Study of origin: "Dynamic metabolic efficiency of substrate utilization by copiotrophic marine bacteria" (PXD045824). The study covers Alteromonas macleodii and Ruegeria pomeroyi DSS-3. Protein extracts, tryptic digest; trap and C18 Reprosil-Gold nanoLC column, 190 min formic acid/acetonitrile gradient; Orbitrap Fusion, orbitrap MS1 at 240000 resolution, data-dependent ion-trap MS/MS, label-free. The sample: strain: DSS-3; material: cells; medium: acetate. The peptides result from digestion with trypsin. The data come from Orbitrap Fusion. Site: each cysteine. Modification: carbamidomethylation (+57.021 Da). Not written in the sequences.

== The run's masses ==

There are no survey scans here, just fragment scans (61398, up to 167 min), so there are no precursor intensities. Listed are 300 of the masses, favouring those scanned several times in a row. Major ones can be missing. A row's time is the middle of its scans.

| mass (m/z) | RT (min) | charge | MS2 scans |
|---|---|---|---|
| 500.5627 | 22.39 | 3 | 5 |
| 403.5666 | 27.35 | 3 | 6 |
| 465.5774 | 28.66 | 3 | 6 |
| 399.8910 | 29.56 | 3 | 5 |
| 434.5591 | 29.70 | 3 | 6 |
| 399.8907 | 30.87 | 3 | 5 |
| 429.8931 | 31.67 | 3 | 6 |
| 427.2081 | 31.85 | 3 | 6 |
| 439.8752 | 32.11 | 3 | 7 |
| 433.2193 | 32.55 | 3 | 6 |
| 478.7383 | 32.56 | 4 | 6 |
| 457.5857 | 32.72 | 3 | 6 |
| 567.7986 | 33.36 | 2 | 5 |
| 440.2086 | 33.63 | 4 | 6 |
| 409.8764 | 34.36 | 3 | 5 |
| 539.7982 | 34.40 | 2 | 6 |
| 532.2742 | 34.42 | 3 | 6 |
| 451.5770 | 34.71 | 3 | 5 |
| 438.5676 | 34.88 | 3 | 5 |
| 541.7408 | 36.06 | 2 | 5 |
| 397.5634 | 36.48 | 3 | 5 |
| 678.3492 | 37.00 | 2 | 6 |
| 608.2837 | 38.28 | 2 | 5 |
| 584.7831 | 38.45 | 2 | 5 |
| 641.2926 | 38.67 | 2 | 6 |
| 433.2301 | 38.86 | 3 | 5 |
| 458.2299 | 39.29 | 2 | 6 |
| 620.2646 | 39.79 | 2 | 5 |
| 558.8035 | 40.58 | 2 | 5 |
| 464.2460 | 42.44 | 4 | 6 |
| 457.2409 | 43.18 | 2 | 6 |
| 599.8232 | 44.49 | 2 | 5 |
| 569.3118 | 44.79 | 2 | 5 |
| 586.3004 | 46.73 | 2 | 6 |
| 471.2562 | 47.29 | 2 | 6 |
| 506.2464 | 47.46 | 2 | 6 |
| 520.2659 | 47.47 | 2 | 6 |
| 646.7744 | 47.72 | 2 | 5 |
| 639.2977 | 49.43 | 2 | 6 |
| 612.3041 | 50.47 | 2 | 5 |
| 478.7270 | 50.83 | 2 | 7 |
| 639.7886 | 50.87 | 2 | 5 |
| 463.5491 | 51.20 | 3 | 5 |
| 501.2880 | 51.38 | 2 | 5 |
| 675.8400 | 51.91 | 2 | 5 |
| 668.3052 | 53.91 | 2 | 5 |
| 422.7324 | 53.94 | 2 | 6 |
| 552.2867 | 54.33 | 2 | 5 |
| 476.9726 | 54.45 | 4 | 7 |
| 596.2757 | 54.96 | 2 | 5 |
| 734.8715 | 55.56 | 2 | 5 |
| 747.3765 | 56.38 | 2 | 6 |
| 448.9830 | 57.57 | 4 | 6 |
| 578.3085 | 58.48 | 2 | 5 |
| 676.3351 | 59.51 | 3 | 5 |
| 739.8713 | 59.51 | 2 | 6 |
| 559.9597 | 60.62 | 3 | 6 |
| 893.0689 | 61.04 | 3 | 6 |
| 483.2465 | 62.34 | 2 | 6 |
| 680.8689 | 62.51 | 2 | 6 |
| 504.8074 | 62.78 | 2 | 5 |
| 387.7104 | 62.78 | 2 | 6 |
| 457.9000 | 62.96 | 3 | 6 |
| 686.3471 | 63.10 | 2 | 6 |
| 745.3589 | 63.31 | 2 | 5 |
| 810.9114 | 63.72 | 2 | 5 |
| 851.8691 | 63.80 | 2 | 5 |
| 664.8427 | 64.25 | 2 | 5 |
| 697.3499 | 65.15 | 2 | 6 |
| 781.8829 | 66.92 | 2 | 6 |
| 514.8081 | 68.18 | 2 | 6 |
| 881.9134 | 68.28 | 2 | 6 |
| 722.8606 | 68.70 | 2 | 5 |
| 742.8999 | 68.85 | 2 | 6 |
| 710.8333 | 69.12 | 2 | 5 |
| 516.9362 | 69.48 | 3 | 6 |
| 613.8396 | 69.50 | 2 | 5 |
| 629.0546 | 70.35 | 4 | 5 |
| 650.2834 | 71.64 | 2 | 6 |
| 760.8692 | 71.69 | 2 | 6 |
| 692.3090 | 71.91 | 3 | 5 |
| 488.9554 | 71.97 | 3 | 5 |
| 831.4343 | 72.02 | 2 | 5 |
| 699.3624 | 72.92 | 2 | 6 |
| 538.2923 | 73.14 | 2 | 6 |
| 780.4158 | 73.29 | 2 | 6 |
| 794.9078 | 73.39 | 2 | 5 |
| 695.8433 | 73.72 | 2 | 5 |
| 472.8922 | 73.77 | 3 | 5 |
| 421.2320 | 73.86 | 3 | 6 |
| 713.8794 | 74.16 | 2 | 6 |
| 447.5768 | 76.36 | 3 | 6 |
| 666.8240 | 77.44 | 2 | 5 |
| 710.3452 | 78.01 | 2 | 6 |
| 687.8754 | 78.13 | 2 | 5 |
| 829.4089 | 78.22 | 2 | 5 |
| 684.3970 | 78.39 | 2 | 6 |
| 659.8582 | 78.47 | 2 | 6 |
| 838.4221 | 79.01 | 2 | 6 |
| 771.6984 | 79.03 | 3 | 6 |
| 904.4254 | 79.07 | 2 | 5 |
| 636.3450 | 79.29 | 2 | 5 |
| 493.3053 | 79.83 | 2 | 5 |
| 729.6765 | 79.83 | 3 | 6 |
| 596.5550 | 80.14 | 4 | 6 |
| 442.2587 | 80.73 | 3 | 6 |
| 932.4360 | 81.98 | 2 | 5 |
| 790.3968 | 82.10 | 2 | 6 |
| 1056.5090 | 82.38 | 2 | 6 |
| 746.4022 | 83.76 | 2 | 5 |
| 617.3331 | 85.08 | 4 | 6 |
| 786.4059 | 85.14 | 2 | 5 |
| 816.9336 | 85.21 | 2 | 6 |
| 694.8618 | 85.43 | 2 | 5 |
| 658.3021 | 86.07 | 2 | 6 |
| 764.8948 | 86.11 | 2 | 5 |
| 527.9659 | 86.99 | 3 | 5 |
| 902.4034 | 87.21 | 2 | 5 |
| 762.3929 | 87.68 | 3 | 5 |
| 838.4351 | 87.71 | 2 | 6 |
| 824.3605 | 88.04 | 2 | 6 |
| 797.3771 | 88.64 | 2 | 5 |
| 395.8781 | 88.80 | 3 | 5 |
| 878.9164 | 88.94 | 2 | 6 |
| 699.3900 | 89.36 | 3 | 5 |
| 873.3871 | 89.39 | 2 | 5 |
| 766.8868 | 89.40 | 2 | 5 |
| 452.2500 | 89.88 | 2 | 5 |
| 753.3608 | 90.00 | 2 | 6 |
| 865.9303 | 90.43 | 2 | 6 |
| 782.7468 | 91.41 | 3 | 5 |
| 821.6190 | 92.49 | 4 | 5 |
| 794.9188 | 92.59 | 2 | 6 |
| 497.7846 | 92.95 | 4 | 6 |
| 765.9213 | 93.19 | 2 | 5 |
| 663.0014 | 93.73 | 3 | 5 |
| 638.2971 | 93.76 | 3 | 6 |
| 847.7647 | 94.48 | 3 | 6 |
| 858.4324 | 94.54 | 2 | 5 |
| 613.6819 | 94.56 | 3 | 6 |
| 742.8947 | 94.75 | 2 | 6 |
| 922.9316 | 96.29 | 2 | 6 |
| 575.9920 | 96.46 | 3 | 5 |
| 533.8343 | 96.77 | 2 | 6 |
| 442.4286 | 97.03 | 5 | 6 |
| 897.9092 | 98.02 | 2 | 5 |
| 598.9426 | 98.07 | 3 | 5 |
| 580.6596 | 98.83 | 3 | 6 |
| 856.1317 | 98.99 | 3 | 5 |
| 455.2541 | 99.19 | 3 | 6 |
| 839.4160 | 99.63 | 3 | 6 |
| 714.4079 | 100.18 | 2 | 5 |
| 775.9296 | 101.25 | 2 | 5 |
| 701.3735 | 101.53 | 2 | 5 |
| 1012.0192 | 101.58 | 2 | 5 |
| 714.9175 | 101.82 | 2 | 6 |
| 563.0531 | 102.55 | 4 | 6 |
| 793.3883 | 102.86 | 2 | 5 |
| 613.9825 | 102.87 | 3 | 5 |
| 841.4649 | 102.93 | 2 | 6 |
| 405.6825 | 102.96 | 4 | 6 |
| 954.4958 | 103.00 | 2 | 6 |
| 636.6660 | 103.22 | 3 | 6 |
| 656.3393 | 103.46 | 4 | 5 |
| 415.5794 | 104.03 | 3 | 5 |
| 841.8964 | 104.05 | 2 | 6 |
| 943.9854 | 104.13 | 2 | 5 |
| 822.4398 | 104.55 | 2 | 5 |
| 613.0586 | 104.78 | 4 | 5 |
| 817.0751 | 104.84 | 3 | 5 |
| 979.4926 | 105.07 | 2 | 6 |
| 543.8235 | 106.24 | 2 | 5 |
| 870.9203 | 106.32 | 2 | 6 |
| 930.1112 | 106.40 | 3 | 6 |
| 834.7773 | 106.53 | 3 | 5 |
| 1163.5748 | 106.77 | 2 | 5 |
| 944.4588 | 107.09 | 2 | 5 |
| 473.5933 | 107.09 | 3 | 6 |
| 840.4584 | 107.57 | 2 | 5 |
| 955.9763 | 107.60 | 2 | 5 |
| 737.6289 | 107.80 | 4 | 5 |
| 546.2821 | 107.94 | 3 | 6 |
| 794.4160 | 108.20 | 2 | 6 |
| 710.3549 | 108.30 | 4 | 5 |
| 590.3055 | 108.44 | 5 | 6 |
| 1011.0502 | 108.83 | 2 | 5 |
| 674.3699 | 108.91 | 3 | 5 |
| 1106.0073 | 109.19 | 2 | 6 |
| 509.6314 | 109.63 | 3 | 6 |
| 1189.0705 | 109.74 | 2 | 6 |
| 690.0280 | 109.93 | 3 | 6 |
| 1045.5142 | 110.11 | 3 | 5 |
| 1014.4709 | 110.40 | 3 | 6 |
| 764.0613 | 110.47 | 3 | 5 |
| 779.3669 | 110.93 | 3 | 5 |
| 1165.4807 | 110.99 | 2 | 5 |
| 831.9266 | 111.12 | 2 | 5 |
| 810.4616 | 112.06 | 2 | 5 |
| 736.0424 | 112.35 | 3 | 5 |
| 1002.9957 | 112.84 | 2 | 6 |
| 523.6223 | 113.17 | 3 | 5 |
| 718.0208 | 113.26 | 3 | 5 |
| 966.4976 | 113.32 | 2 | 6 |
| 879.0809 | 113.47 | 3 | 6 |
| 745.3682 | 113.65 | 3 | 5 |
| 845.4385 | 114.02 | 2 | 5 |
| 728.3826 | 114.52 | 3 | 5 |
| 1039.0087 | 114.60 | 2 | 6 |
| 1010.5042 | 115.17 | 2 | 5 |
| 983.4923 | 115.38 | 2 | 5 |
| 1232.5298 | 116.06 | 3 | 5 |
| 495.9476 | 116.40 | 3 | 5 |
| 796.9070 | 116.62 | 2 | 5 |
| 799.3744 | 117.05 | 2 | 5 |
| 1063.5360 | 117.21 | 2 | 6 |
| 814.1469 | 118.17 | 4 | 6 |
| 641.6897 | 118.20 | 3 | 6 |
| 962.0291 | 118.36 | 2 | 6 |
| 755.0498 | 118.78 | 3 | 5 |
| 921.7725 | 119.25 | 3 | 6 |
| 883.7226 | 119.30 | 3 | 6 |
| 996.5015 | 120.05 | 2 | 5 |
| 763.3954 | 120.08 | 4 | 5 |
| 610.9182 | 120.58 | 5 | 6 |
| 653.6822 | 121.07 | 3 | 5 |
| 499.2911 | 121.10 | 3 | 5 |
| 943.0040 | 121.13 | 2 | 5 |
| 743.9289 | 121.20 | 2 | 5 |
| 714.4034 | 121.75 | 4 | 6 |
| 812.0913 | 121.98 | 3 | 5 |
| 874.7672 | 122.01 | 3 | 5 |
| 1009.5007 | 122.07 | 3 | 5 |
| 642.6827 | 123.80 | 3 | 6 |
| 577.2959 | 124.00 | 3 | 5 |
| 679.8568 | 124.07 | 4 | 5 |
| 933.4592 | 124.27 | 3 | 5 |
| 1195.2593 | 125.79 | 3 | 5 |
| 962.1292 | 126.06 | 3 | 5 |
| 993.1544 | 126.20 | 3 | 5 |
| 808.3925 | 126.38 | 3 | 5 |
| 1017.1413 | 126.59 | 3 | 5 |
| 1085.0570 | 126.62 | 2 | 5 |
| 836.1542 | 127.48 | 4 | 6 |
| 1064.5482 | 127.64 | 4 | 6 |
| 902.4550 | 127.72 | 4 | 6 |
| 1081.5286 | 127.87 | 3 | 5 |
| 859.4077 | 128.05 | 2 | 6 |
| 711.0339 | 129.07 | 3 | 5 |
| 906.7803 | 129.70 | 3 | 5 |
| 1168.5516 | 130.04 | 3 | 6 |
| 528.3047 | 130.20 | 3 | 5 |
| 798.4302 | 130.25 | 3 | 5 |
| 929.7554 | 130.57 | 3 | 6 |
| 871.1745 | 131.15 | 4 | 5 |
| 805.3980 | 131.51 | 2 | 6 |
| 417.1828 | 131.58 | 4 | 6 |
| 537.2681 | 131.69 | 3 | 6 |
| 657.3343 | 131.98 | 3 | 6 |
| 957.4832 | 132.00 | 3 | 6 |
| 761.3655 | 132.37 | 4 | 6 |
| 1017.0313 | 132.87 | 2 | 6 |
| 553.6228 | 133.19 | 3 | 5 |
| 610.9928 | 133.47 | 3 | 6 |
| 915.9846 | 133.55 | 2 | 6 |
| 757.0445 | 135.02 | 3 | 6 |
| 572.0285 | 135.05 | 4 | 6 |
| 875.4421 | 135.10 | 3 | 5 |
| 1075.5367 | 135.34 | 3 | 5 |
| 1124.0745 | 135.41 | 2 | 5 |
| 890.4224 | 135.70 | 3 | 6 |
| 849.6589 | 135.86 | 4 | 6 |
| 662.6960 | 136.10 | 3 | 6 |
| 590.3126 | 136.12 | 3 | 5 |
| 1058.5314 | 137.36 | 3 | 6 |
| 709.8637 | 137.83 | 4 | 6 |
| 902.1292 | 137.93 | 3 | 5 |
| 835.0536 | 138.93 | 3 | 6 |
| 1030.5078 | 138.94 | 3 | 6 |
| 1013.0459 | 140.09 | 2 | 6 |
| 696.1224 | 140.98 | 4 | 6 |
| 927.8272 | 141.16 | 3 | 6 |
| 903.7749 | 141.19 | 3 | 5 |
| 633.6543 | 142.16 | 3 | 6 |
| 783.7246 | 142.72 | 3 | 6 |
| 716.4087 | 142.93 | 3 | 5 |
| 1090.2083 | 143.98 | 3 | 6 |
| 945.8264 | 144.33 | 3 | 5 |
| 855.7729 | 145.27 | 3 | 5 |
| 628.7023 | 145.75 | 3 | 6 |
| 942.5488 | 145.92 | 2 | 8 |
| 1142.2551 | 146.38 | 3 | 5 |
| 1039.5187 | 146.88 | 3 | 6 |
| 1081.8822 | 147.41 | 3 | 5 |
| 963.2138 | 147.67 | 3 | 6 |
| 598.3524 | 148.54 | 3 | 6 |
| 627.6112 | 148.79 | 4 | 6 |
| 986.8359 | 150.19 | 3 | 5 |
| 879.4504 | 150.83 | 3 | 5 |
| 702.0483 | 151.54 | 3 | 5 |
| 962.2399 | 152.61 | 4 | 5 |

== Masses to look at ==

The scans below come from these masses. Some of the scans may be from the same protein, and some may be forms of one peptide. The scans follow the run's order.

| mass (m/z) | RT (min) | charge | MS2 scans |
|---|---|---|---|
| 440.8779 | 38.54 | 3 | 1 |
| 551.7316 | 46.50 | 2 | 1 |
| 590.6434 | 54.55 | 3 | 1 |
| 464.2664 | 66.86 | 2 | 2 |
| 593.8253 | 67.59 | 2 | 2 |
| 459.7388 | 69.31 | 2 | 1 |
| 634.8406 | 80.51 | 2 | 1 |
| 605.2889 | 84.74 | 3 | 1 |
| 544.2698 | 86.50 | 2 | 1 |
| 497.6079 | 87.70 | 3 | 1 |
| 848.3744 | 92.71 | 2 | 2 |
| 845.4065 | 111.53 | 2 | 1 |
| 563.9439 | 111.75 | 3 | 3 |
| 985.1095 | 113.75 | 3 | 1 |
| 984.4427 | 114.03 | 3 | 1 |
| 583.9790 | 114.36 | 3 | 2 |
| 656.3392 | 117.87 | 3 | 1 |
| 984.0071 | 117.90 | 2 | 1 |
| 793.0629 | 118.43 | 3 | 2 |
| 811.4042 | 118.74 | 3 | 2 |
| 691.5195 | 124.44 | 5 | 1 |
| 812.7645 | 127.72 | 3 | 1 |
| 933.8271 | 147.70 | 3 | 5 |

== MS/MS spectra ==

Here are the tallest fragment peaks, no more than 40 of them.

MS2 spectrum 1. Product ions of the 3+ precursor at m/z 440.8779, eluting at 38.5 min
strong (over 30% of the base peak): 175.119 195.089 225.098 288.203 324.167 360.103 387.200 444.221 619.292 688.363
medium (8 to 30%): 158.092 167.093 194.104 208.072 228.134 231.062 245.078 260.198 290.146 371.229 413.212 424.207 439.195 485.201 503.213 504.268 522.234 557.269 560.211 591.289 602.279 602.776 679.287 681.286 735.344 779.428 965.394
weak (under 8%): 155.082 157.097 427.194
Peptide call: VQKDDGSFGPDR, probability 99%
From: Lipoprotein, putative (SPO3883, Q5LLN9)
Ion assignments:
158.092  y1-NH3
175.119  y1
194.104  y3++
228.134  b2
290.146  y2
387.200  y3
427.194  y4-NH3
444.221  y4
591.289  y5
602.279  y11-H2O++
735.344  y7
965.394  y9
Probable co-eluting peptide: SHVDTCDDELK [z=3] - b2 225.098, y2 260.198, b3 324.167, b4 439.195, y4 504.268, y5 619.292

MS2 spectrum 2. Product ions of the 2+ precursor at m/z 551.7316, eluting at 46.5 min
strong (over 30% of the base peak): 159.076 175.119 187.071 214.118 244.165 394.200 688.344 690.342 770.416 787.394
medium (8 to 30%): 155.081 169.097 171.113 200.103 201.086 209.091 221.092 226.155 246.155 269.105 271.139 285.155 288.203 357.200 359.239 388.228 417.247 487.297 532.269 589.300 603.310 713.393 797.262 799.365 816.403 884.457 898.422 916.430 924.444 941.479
Peptide call: no reliable match
Several fragments fit a peptide of similar m/z: GEEPSADEIR [z=2] - y1 175.119, b2 187.071, y2 288.203, y3 417.247, y4 532.269, y5 603.310, y6 690.342, y7 787.394

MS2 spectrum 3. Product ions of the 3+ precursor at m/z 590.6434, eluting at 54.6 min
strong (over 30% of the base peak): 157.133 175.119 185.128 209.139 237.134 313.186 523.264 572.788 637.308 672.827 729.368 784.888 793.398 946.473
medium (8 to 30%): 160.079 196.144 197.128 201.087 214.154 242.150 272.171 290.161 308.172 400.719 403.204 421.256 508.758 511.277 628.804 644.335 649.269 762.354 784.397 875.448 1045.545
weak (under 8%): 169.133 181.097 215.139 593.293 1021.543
Peptide call: AIQLAEQSERPATAER, probability 99%
From: Chain length determinant protein, putative (SPO0840, Q5LV62)
Ion assignments:
157.133  a2
175.119  y1
185.128  b2
201.087  int AE
214.154  int IQ-CO
242.150  int IQ
313.186  b3
400.719  y7++
508.758  y9++
572.788  y10++
637.308  y11++
644.335  y6
672.827  y12++
729.368  y13++
784.397  y14-H2O++
784.888  y14-NH3++
793.398  y14++

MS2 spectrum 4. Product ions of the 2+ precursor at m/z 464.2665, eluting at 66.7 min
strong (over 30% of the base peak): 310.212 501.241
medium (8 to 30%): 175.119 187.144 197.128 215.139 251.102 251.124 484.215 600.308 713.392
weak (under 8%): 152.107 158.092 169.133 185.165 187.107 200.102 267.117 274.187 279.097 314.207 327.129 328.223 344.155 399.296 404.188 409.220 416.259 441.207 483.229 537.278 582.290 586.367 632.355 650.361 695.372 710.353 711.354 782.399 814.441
Peptide call: LTLVPGGDR, probability 99%
From: L-threonine aldolase, low-specificity, putative (SPO3156, Q5LNP7)
Ion assignments:
158.092  y1-NH3
175.119  y1
187.144  a2
197.128  b2-H2O
215.139  b2
251.124  y5++
310.212  b3-H2O
314.207  int TLV
327.129  int PGGD
328.223  b3
404.188  y4
483.229  y5-H2O
484.215  y5-NH3
501.241  y5
600.308  y6
713.392  y7
814.441  y8

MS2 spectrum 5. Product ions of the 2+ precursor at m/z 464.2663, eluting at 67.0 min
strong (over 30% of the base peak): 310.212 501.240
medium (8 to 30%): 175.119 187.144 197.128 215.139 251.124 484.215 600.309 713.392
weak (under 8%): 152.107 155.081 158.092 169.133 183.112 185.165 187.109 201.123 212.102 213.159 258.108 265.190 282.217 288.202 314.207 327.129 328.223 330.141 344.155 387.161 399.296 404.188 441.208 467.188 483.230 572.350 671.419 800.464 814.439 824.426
Same precursor as scan 4 and at about the same time. The peaks in common include scan 4's b3, y1, y4, y5, y5++, y6, y7 and y8.
Peptide call: LTLVPGGDR, probability 99%
From: L-threonine aldolase, low-specificity, putative (SPO3156, Q5LNP7)
Ion assignments:
155.081  int PG
158.092  y1-NH3
175.119  y1
185.165  int LV-CO
187.144  a2
197.128  b2-H2O
212.102  int PGG
213.159  int LV
215.139  b2
251.124  y5++
310.212  b3-H2O
314.207  int TLV
327.129  int PGGD
328.223  b3
330.141  y3-NH3
387.161  y4-NH3
404.188  y4
483.230  y5-H2O
484.215  y5-NH3
501.240  y5
600.309  y6
713.392  y7
814.439  y8

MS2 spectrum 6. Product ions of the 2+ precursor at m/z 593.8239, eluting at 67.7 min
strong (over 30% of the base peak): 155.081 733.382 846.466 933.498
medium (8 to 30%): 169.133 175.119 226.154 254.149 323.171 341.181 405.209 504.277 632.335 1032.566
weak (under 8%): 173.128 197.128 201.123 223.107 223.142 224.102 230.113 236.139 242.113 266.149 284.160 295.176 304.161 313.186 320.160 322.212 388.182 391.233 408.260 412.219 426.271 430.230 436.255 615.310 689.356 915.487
Peptide call: GPVSITQVTER, probability 99%
From: L-threonine aldolase, low-specificity, putative (SPO3156, Q5LNP7)
Ion assignments:
155.081  b2
169.133  int PV-CO
173.128  int SI-CO
175.119  y1
197.128  int PV
201.123  int SI
226.154  a3
230.113  int TQ
236.139  b3-H2O
254.149  b3
266.149  int PVS-H2O
284.160  int PVS
304.161  y2
313.186  a4
323.171  b4-H2O
341.181  b4
388.182  y3-NH3
405.209  y3
430.230  int SITQ
436.255  b5-H2O
504.277  y4
615.310  y5-NH3
632.335  y5
733.382  y6
846.466  y7
915.487  y8-H2O
933.498  y8
1032.566  y9

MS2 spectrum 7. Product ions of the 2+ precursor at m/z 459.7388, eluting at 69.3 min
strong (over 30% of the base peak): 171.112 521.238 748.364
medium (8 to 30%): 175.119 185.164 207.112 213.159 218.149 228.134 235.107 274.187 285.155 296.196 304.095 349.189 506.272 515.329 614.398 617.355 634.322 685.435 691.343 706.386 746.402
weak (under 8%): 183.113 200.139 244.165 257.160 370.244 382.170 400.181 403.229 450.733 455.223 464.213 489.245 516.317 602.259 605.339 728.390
Peptide call: GLGGLGDMAK, probability 99%
From: Nucleoid-associated protein SPO3570 (SPO3570, Q5LMJ3)
Ion assignments:
171.112  b2
200.139  a3
218.149  y2
228.134  b3
257.160  a4
285.155  b4
304.095  int GDM
349.189  y3
450.733  precursor-H2O++
464.213  y4
521.238  y5
634.322  y6
691.343  y7
748.364  y8

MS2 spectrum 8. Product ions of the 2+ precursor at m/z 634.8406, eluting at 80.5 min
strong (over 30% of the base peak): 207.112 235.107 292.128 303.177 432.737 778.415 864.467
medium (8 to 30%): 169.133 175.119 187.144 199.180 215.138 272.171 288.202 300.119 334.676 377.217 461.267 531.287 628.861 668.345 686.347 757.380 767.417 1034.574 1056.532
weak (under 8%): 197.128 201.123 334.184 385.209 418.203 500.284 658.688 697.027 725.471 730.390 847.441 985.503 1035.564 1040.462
Peptide call: AYGLPVHLDGAR, probability 99%
From: L-threonine aldolase, low-specificity, putative (SPO3156, Q5LNP7)
Ion assignments:
169.133  int PV-CO
175.119  y1
197.128  int PV
207.112  a2
235.107  b2
292.128  b3
303.177  y3
334.184  int PVH
334.676  y6++
418.203  y4
432.737  y8++
531.287  y5
668.345  y6
767.417  y7
847.441  y8-NH3
864.467  y8
1034.574  y10

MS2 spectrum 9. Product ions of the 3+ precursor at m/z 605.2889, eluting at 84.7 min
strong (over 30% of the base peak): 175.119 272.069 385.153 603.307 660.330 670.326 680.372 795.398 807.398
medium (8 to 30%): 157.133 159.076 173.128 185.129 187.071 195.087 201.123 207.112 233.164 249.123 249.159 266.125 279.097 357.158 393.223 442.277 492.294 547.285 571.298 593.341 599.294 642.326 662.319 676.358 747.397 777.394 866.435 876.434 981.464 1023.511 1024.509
Peptide call: GHALGYAYDADSTVFAR, probability 99%
From: Lipoprotein, putative (SPO3883, Q5LLN9)
Ion assignments:
175.119  y1
195.087  b2
266.125  b3
393.223  y3
492.294  y4
571.298  a6
593.341  y5
599.294  b6
670.326  b7
680.372  y6
777.394  y7-H2O
795.398  y7
866.435  y8
981.464  y9

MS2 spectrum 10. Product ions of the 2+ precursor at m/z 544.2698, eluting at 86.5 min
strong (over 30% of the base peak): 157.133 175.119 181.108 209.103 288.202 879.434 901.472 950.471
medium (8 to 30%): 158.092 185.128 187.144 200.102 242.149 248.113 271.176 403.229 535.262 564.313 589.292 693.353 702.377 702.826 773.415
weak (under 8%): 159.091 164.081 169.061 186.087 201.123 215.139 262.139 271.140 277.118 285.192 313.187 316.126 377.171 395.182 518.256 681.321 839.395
Peptide call: HAWEFELR, probability 99%
From: L-threonine aldolase, low-specificity, putative (SPO3156, Q5LNP7)
Ion assignments:
158.092  y1-NH3
159.091  Imm-W
175.119  y1
181.108  a2
209.103  b2
271.176  y2-NH3
277.118  int EF
288.202  y2
316.126  int WE
377.171  b3-H2O
395.182  b3
535.262  precursor-H2O++
564.313  y4
693.353  y5
879.434  y6
950.471  y7
Probable co-eluting peptide: ALGAALADDLR [z=2] - b2 185.128, b3 242.149, b4 313.187, y3 403.229, y4 518.256, y5 589.292, y6 702.377, y7 773.415, y9 901.472

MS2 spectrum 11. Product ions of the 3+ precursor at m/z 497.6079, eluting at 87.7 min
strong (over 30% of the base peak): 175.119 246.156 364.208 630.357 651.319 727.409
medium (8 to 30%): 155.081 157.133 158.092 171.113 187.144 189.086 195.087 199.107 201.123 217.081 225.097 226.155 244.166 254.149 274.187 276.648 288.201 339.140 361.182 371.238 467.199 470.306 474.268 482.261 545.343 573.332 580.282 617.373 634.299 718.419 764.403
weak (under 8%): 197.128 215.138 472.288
Peptide call: SHNQLALPGVLDAR, probability 99%
From: Chain length determinant protein, putative (SPO0840, Q5LV62)
Ion assignments:
155.081  int PG
158.092  y1-NH3
175.119  y1
225.097  b2
246.156  y2
254.149  int PGV
339.140  b3
361.182  y3
364.208  y7++
467.199  b4
474.268  y4
482.261  int PGVLD
573.332  y5
580.282  b5
630.357  y6
634.299  b6-NH3
651.319  b6
727.409  y7
764.403  b7

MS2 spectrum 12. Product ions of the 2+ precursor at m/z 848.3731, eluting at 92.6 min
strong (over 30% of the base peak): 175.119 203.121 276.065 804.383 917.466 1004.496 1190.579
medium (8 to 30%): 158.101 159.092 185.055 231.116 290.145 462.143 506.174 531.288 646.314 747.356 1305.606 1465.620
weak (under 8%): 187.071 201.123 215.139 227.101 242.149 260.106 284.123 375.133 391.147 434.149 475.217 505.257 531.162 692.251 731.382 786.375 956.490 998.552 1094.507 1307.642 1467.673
Peptide call: MVCDWSIGTDQIDR, probability 99%
From: L-threonine aldolase, low-specificity, putative (SPO3156, Q5LNP7)
Ion assignments:
159.092  Imm-W
175.119  y1
201.123  int SI
203.121  a2
231.116  b2
242.149  int QI
260.106  int VC
276.065  int CD
290.145  y2
375.133  int VCD
391.147  b3
462.143  int CDW
506.174  b4
531.288  y4
646.314  y5
692.251  b5
747.356  y6
786.375  y7-H2O
804.383  y7
917.466  y8
1004.496  y9
1190.579  y10
1305.606  y11

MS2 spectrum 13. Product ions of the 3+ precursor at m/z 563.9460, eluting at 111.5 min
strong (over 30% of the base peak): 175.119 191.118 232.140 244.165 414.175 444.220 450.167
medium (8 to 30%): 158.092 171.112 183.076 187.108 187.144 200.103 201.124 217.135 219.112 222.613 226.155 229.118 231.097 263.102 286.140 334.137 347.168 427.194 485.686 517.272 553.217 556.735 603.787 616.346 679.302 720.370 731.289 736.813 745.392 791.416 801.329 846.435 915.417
Peptide call: AQEEMAALTEAMGLPK, probability 90%
From: Nucleoid-associated protein SPO3570 (SPO3570, Q5LMJ3)
Ion assignments:
183.076  b2-NH3
200.103  b2
226.155  y2-H2O
244.165  y2
616.346  y6
745.392  y7
846.435  y8

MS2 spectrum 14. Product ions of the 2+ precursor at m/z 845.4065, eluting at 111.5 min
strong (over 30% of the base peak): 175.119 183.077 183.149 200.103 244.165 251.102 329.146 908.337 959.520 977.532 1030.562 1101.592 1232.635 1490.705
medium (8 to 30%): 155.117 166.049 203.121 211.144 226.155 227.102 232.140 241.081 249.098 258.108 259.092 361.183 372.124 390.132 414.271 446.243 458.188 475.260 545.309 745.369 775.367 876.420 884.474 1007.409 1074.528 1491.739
Peptide call: AQEEMAALTEAMGLPK, probability 90%
From: Nucleoid-associated protein SPO3570 (SPO3570, Q5LMJ3)
Ion assignments:
183.077  b2-NH3
183.149  int LP-CO
200.103  b2
211.144  int LP
226.155  y2-H2O
241.081  int EE-H2O
244.165  y2
258.108  int QE
259.092  int EE
329.146  b3
372.124  int EEM-H2O
390.132  int EEM
414.271  y4
458.188  b4
545.309  y5
959.520  y9
1030.562  y10
1101.592  y11
1232.635  y12
1490.705  y14

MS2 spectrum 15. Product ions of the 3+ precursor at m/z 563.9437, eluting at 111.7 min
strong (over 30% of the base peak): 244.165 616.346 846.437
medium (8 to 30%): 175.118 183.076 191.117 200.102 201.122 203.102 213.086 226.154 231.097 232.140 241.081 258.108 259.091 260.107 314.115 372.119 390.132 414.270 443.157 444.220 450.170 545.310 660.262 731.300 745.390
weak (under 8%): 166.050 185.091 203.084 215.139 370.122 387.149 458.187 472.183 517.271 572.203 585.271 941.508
Same precursor as scan 13 and at about the same time. Recurring here: that scan's b2, y2, y6, y7 and y8.
Peptide call: AQEEMAALTEAMGLPK, probability 99%
From: Nucleoid-associated protein SPO3570 (SPO3570, Q5LMJ3)
Ion assignments:
183.076  b2-NH3
200.102  b2
203.084  int MA
203.102  int TE-CO
213.086  int TE-H2O
215.139  int LT
226.154  y2-H2O
231.097  int TE
241.081  int EE-H2O
244.165  y2
258.108  int QE
259.091  int EE
260.107  int AMG
372.119  int EEM-H2O
387.149  int QEE
390.132  int EEM
414.270  y4
458.187  b4
545.310  y5
572.203  b5-NH3
616.346  y6
660.262  b6
731.300  b7
745.390  y7
846.437  y8
941.508  y9-H2O

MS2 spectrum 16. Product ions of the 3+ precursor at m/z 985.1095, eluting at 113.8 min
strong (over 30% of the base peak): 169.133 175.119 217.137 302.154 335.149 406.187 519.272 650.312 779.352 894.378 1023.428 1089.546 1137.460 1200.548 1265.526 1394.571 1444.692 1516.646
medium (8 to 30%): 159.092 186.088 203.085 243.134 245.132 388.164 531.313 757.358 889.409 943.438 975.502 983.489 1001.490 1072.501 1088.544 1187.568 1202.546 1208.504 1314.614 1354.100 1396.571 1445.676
Peptide call: LMGAGASYHLWGAELEGANEDEMLACR as its M+2 isotope, probability 99%
From: L-threonine aldolase, low-specificity, putative (SPO3156, Q5LNP7)
Ion assignments:
159.092  Imm-W
175.119  y1
186.088  int AN
217.137  a2
243.134  int EL
245.132  b2
302.154  b3
335.149  y2
388.164  int SYH
406.187  y3
519.272  y4
650.312  y5
779.352  y6
894.378  y7
1001.490  b10
1023.428  y8
1137.460  y9
1187.568  b11
1208.504  y10
1265.526  y11
1354.100  y25++
1394.571  y12

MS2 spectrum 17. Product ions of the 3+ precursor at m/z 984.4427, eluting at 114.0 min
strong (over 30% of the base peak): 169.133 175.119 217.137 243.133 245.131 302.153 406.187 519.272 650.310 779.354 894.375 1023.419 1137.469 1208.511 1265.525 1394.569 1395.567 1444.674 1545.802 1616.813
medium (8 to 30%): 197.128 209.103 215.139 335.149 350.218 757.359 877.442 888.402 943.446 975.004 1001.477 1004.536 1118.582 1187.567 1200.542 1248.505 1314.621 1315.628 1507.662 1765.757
Peptide call: LMGAGASYHLWGAELEGANEDEMLACR, probability 99%
From: L-threonine aldolase, low-specificity, putative (SPO3156, Q5LNP7)
Ion assignments:
175.119  y1
215.139  int EL-CO
217.137  a2
243.133  int EL
245.131  b2
302.153  b3
335.149  y2
406.187  y3
519.272  y4
650.310  y5
779.354  y6
888.402  b9
894.375  y7
1001.477  b10
1023.419  y8
1137.469  y9
1187.567  b11
1208.511  y10
1248.505  y11-NH3
1265.525  y11
1315.628  b13
1394.569  y12
1395.567  y12 isotope
1444.674  b14
1507.662  y13

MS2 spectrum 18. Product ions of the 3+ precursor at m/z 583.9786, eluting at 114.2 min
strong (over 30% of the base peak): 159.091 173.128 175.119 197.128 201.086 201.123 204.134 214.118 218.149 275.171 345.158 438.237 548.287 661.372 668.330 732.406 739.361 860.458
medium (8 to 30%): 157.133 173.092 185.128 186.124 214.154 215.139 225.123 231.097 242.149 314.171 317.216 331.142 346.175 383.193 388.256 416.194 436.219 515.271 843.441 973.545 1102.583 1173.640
Peptide call: GGVYSIAELQALCAVAK, probability 99%
From: L-threonine aldolase, low-specificity, putative (SPO3156, Q5LNP7)
Ion assignments:
157.133  int IA-CO
173.092  int AE-CO
185.128  int IA
186.124  a3
201.086  int AE
201.123  y2-NH3
214.118  b3
214.154  int LQ-CO
218.149  y2
242.149  int LQ
314.171  int IAE
317.216  y3
331.142  int CAV
345.158  int ALC
388.256  y4
416.194  int ALCA
548.287  y5
661.372  y6
732.406  y7
843.441  y8-NH3
860.458  y8
973.545  y9
1102.583  y10
1173.640  y11

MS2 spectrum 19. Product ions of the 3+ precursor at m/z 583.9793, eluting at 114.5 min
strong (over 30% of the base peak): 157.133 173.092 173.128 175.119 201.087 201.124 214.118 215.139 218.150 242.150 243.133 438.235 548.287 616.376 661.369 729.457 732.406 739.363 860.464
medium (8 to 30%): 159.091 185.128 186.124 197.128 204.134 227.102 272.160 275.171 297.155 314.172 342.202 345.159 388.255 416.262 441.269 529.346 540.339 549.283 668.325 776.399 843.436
The same precursor as scan 18 and at about the same time. The peaks in common include that scan's b3, y2, y4, y5, y6, y7 and y8.
Peptide call: GGVYSIAELQALCAVAK, probability 90%
From: L-threonine aldolase, low-specificity, putative (SPO3156, Q5LNP7)
Ion assignments:
186.124  a3
201.124  y2-NH3
214.118  b3
218.150  y2
242.150  int AVA
272.160  int SIA
314.172  int IAE
345.159  int ALC
388.255  y4
548.287  y5
661.369  y6
732.406  y7
843.436  y8-NH3
860.464  y8
Probable co-eluting peptide: IEVVVPEEQLSLAIGR [z=3] - y1 175.119, b2 243.133, b3 342.202, y4 416.262, b4 441.269, y5 529.346, b5 540.339, y6 616.376, y7 729.457

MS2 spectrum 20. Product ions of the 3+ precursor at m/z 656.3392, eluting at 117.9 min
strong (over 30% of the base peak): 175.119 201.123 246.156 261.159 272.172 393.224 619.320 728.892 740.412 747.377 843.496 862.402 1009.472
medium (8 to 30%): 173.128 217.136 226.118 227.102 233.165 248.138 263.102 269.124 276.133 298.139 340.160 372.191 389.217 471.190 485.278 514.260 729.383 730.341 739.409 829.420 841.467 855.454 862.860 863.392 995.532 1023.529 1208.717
Peptide call: QFILAGQTVFDQPEAFR, probability 99%
From: Lipoprotein, putative (SPO3883, Q5LLN9)
Ion assignments:
173.128  int TV-CO
175.119  y1
201.123  int TV
226.118  int QP
227.102  int PE
233.165  int FI-CO
248.138  a2
261.159  int FI
263.102  int FD
276.133  b2
298.139  int PEA
372.191  b3-NH3
389.217  b3
393.224  y3
485.278  b4-NH3
619.320  y5
740.412  b7-H2O
747.377  y6
862.402  y7
1009.472  y8

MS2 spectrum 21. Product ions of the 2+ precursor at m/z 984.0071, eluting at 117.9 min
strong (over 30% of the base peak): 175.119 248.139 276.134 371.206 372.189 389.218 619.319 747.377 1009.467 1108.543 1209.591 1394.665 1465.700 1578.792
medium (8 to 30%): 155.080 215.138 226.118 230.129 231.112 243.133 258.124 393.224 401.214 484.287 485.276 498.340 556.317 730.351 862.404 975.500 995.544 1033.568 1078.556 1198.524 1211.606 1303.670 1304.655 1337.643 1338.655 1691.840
The same neutral mass as scan 20, at another charge and at about the same time. The peaks in common include that scan's b2, b3, y1, y3, y5, y6, y7 and y8.
Peptide call: QFILAGQTVFDQPEAFR, probability 99%
From: Lipoprotein, putative (SPO3883, Q5LLN9)
Ion assignments:
175.119  y1
226.118  int QP
248.139  a2
258.124  b2-H2O
276.134  b2
371.206  b3-H2O
372.189  b3-NH3
389.218  b3
393.224  y3
484.287  b4-H2O
485.276  b4-NH3
556.317  b5-NH3
619.319  y5
730.351  y6-NH3
747.377  y6
862.404  y7
975.500  precursor-NH3++
1009.467  y8
1108.543  y9
1209.591  y10
1337.643  y11
1394.665  y12
1465.700  y13
1578.792  y14

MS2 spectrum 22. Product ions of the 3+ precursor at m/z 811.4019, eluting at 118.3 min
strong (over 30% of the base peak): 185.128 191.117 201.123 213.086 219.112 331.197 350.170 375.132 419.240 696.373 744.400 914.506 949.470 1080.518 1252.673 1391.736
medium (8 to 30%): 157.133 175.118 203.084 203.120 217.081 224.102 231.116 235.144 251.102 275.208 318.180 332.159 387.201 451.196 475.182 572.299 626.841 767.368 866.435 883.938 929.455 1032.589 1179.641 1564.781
Peptide call: AAQLAHDIEMPGSLMVYSWPSK as its M+1 isotope, probability 60%
From: Lipoprotein, putative (SPO3883, Q5LLN9), if the peptide is right
Ion assignments:
331.197  y3
767.368  y6
866.435  y7
949.470  b9
1080.518  b10

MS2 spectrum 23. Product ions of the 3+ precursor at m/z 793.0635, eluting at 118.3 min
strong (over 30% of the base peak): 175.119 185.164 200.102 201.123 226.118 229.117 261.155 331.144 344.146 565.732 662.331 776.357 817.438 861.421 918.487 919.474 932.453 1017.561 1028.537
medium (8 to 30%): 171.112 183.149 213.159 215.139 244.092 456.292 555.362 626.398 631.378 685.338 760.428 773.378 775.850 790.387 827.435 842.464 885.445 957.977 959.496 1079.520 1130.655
Peptide call: MAQMQEDLNSVLVTGESGAGLVK, probability 90%
From: Nucleoid-associated protein SPO3570 (SPO3570, Q5LMJ3)
Ion assignments:
331.144  b3
631.378  y7
760.428  y8
817.438  y9
918.487  y10
1017.561  y11
1079.520  y21-NH3++
1130.655  y12

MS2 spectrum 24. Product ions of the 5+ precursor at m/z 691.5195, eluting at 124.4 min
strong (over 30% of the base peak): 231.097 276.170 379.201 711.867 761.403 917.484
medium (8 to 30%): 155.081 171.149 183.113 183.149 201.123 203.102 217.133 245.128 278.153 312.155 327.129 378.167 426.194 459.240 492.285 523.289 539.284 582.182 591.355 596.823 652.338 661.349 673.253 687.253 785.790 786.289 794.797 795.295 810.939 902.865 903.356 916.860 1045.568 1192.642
Peptide call: no confident match

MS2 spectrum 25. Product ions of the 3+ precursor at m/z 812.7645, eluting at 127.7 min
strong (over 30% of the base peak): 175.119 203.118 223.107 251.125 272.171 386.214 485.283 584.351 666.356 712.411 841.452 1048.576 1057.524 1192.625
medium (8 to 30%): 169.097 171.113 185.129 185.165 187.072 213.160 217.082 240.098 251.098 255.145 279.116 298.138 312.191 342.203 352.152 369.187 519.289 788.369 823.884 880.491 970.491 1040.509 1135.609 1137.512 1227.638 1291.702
Peptide call: SYTPITPEALAVGSPATIFAATTR as its M+1 isotope, probability 90%
From: Lipoprotein, putative (SPO3883, Q5LLN9)
Ion assignments:
175.119  y1
223.107  a2
251.098  b2
298.138  int PEA
312.191  int TPI
352.152  b3
519.289  y5
666.356  y6
880.491  y8
1048.576  y10
1135.609  y11
1192.625  y12
1291.702  y13

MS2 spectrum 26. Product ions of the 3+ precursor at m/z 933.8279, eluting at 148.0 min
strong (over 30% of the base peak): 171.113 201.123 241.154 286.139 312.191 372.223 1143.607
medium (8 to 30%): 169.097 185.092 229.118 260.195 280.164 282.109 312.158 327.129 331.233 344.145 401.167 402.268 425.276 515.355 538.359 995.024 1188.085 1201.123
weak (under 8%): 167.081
Peptide call: GLDIDPSIFNGDDKEVVEDLILAAIK, probability 90%
From: Nucleoid-associated protein SPO3570 (SPO3570, Q5LMJ3)
Ion assignments:
167.081  int PS-H2O
171.113  b2
185.092  int PS
201.123  int SI
229.118  int LD
260.195  y2
286.139  b3
331.233  y3
344.145  int DID
402.268  y4
515.355  y5
995.024  y18++
1143.607  y21++
1201.123  y22++

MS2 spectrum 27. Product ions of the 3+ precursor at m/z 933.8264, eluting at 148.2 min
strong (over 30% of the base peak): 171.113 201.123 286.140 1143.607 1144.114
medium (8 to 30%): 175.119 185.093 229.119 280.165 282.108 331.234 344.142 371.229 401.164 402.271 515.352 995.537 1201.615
Same precursor as scan 26 and at about the same time. Shared peaks include scan 26's b2, b3, y3, y4, y5 and y21++.
Peptide call: GLDIDPSIFNGDDKEVVEDLILAAIK, probability 60%
From: Nucleoid-associated protein SPO3570 (SPO3570, Q5LMJ3), if the peptide is right
Ion assignments:
171.113  b2
185.093  int PS
201.123  int SI
229.119  int LD
286.140  b3
331.234  y3
344.142  int DID
402.271  y4
515.352  y5
1143.607  y21++
1144.114  y21++ isotope

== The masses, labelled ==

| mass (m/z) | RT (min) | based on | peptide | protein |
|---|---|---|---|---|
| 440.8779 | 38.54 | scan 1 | VQKDDGSFGPDR | Lipoprotein, putative (Q5LLN9) |
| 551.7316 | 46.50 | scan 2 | unknown | - |
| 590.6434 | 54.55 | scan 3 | AIQLAEQSERPATAER | Chain length determinant protein, putative (Q5LV62) |
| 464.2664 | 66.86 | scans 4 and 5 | LTLVPGGDR | L-threonine aldolase, low-specificity, putative (Q5LNP7) |
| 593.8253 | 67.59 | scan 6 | GPVSITQVTER | L-threonine aldolase, low-specificity, putative (Q5LNP7) |
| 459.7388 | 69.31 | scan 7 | GLGGLGDMAK | Nucleoid-associated protein SPO3570 (Q5LMJ3) |
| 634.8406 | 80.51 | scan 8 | AYGLPVHLDGAR | L-threonine aldolase, low-specificity, putative (Q5LNP7) |
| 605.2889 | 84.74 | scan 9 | GHALGYAYDADSTVFAR | Lipoprotein, putative (Q5LLN9) |
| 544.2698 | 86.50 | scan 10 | HAWEFELR | L-threonine aldolase, low-specificity, putative (Q5LNP7) |
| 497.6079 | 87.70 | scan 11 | SHNQLALPGVLDAR | Chain length determinant protein, putative (Q5LV62) |
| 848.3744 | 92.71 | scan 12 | MVCDWSIGTDQIDR | L-threonine aldolase, low-specificity, putative (Q5LNP7) |
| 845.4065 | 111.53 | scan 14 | AQEEMAALTEAMGLPK | Nucleoid-associated protein SPO3570 (Q5LMJ3) |
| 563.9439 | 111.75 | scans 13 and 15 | AQEEMAALTEAMGLPK | Nucleoid-associated protein SPO3570 (Q5LMJ3) |
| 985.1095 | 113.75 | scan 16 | LMGAGASYHLWGAELEGANEDEMLACR as its M+2 isotope | L-threonine aldolase, low-specificity, putative (Q5LNP7) |
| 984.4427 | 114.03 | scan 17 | LMGAGASYHLWGAELEGANEDEMLACR | L-threonine aldolase, low-specificity, putative (Q5LNP7) |
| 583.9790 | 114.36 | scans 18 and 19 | GGVYSIAELQALCAVAK | L-threonine aldolase, low-specificity, putative (Q5LNP7) |
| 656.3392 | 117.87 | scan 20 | QFILAGQTVFDQPEAFR | Lipoprotein, putative (Q5LLN9) |
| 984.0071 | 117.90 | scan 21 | QFILAGQTVFDQPEAFR | Lipoprotein, putative (Q5LLN9) |
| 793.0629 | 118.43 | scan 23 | MAQMQEDLNSVLVTGESGAGLVK | Nucleoid-associated protein SPO3570 (Q5LMJ3) |
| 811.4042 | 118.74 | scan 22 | AAQLAHDIEMPGSLMVYSWPSK as its M+1 isotope (uncertain) | Lipoprotein, putative (Q5LLN9), if the peptide is right |
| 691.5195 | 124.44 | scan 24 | unknown | - |
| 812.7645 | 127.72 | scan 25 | SYTPITPEALAVGSPATIFAATTR as its M+1 isotope | Lipoprotein, putative (Q5LLN9) |
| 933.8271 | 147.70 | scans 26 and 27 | GLDIDPSIFNGDDKEVVEDLILAAIK | Nucleoid-associated protein SPO3570 (Q5LMJ3) |

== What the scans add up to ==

- Scans 1, 9, 20, 21 and 25: 4 peptides of Lipoprotein, putative (SPO3883, Q5LLN9). These scans cover residues 21-56, 90-106 and 163-179 of its 367 residues. Scan 22 may belong here too.
- Scans 3 and 11: 2 peptides of Chain length determinant protein, putative (SPO0840, Q5LV62). These scans cover residues 204-217 and 241-256 of its 427 residues.
- Scans 4, 5, 6, 8, 10, 12, 16, 17, 18 and 19: 7 peptides of L-threonine aldolase, low-specificity, putative (SPO3156, Q5LNP7). These scans cover residues 103-111, 135-174, 220-227 and 300-340 of its 345 residues.
- Scans 7, 13, 14, 15, 23 and 26: 4 peptides of Nucleoid-associated protein SPO3570 (SPO3570, Q5LMJ3). These scans cover residues 4-13, 25-47, 58-83 and 93-108 of its 114 residues. Scan 27 may belong here too.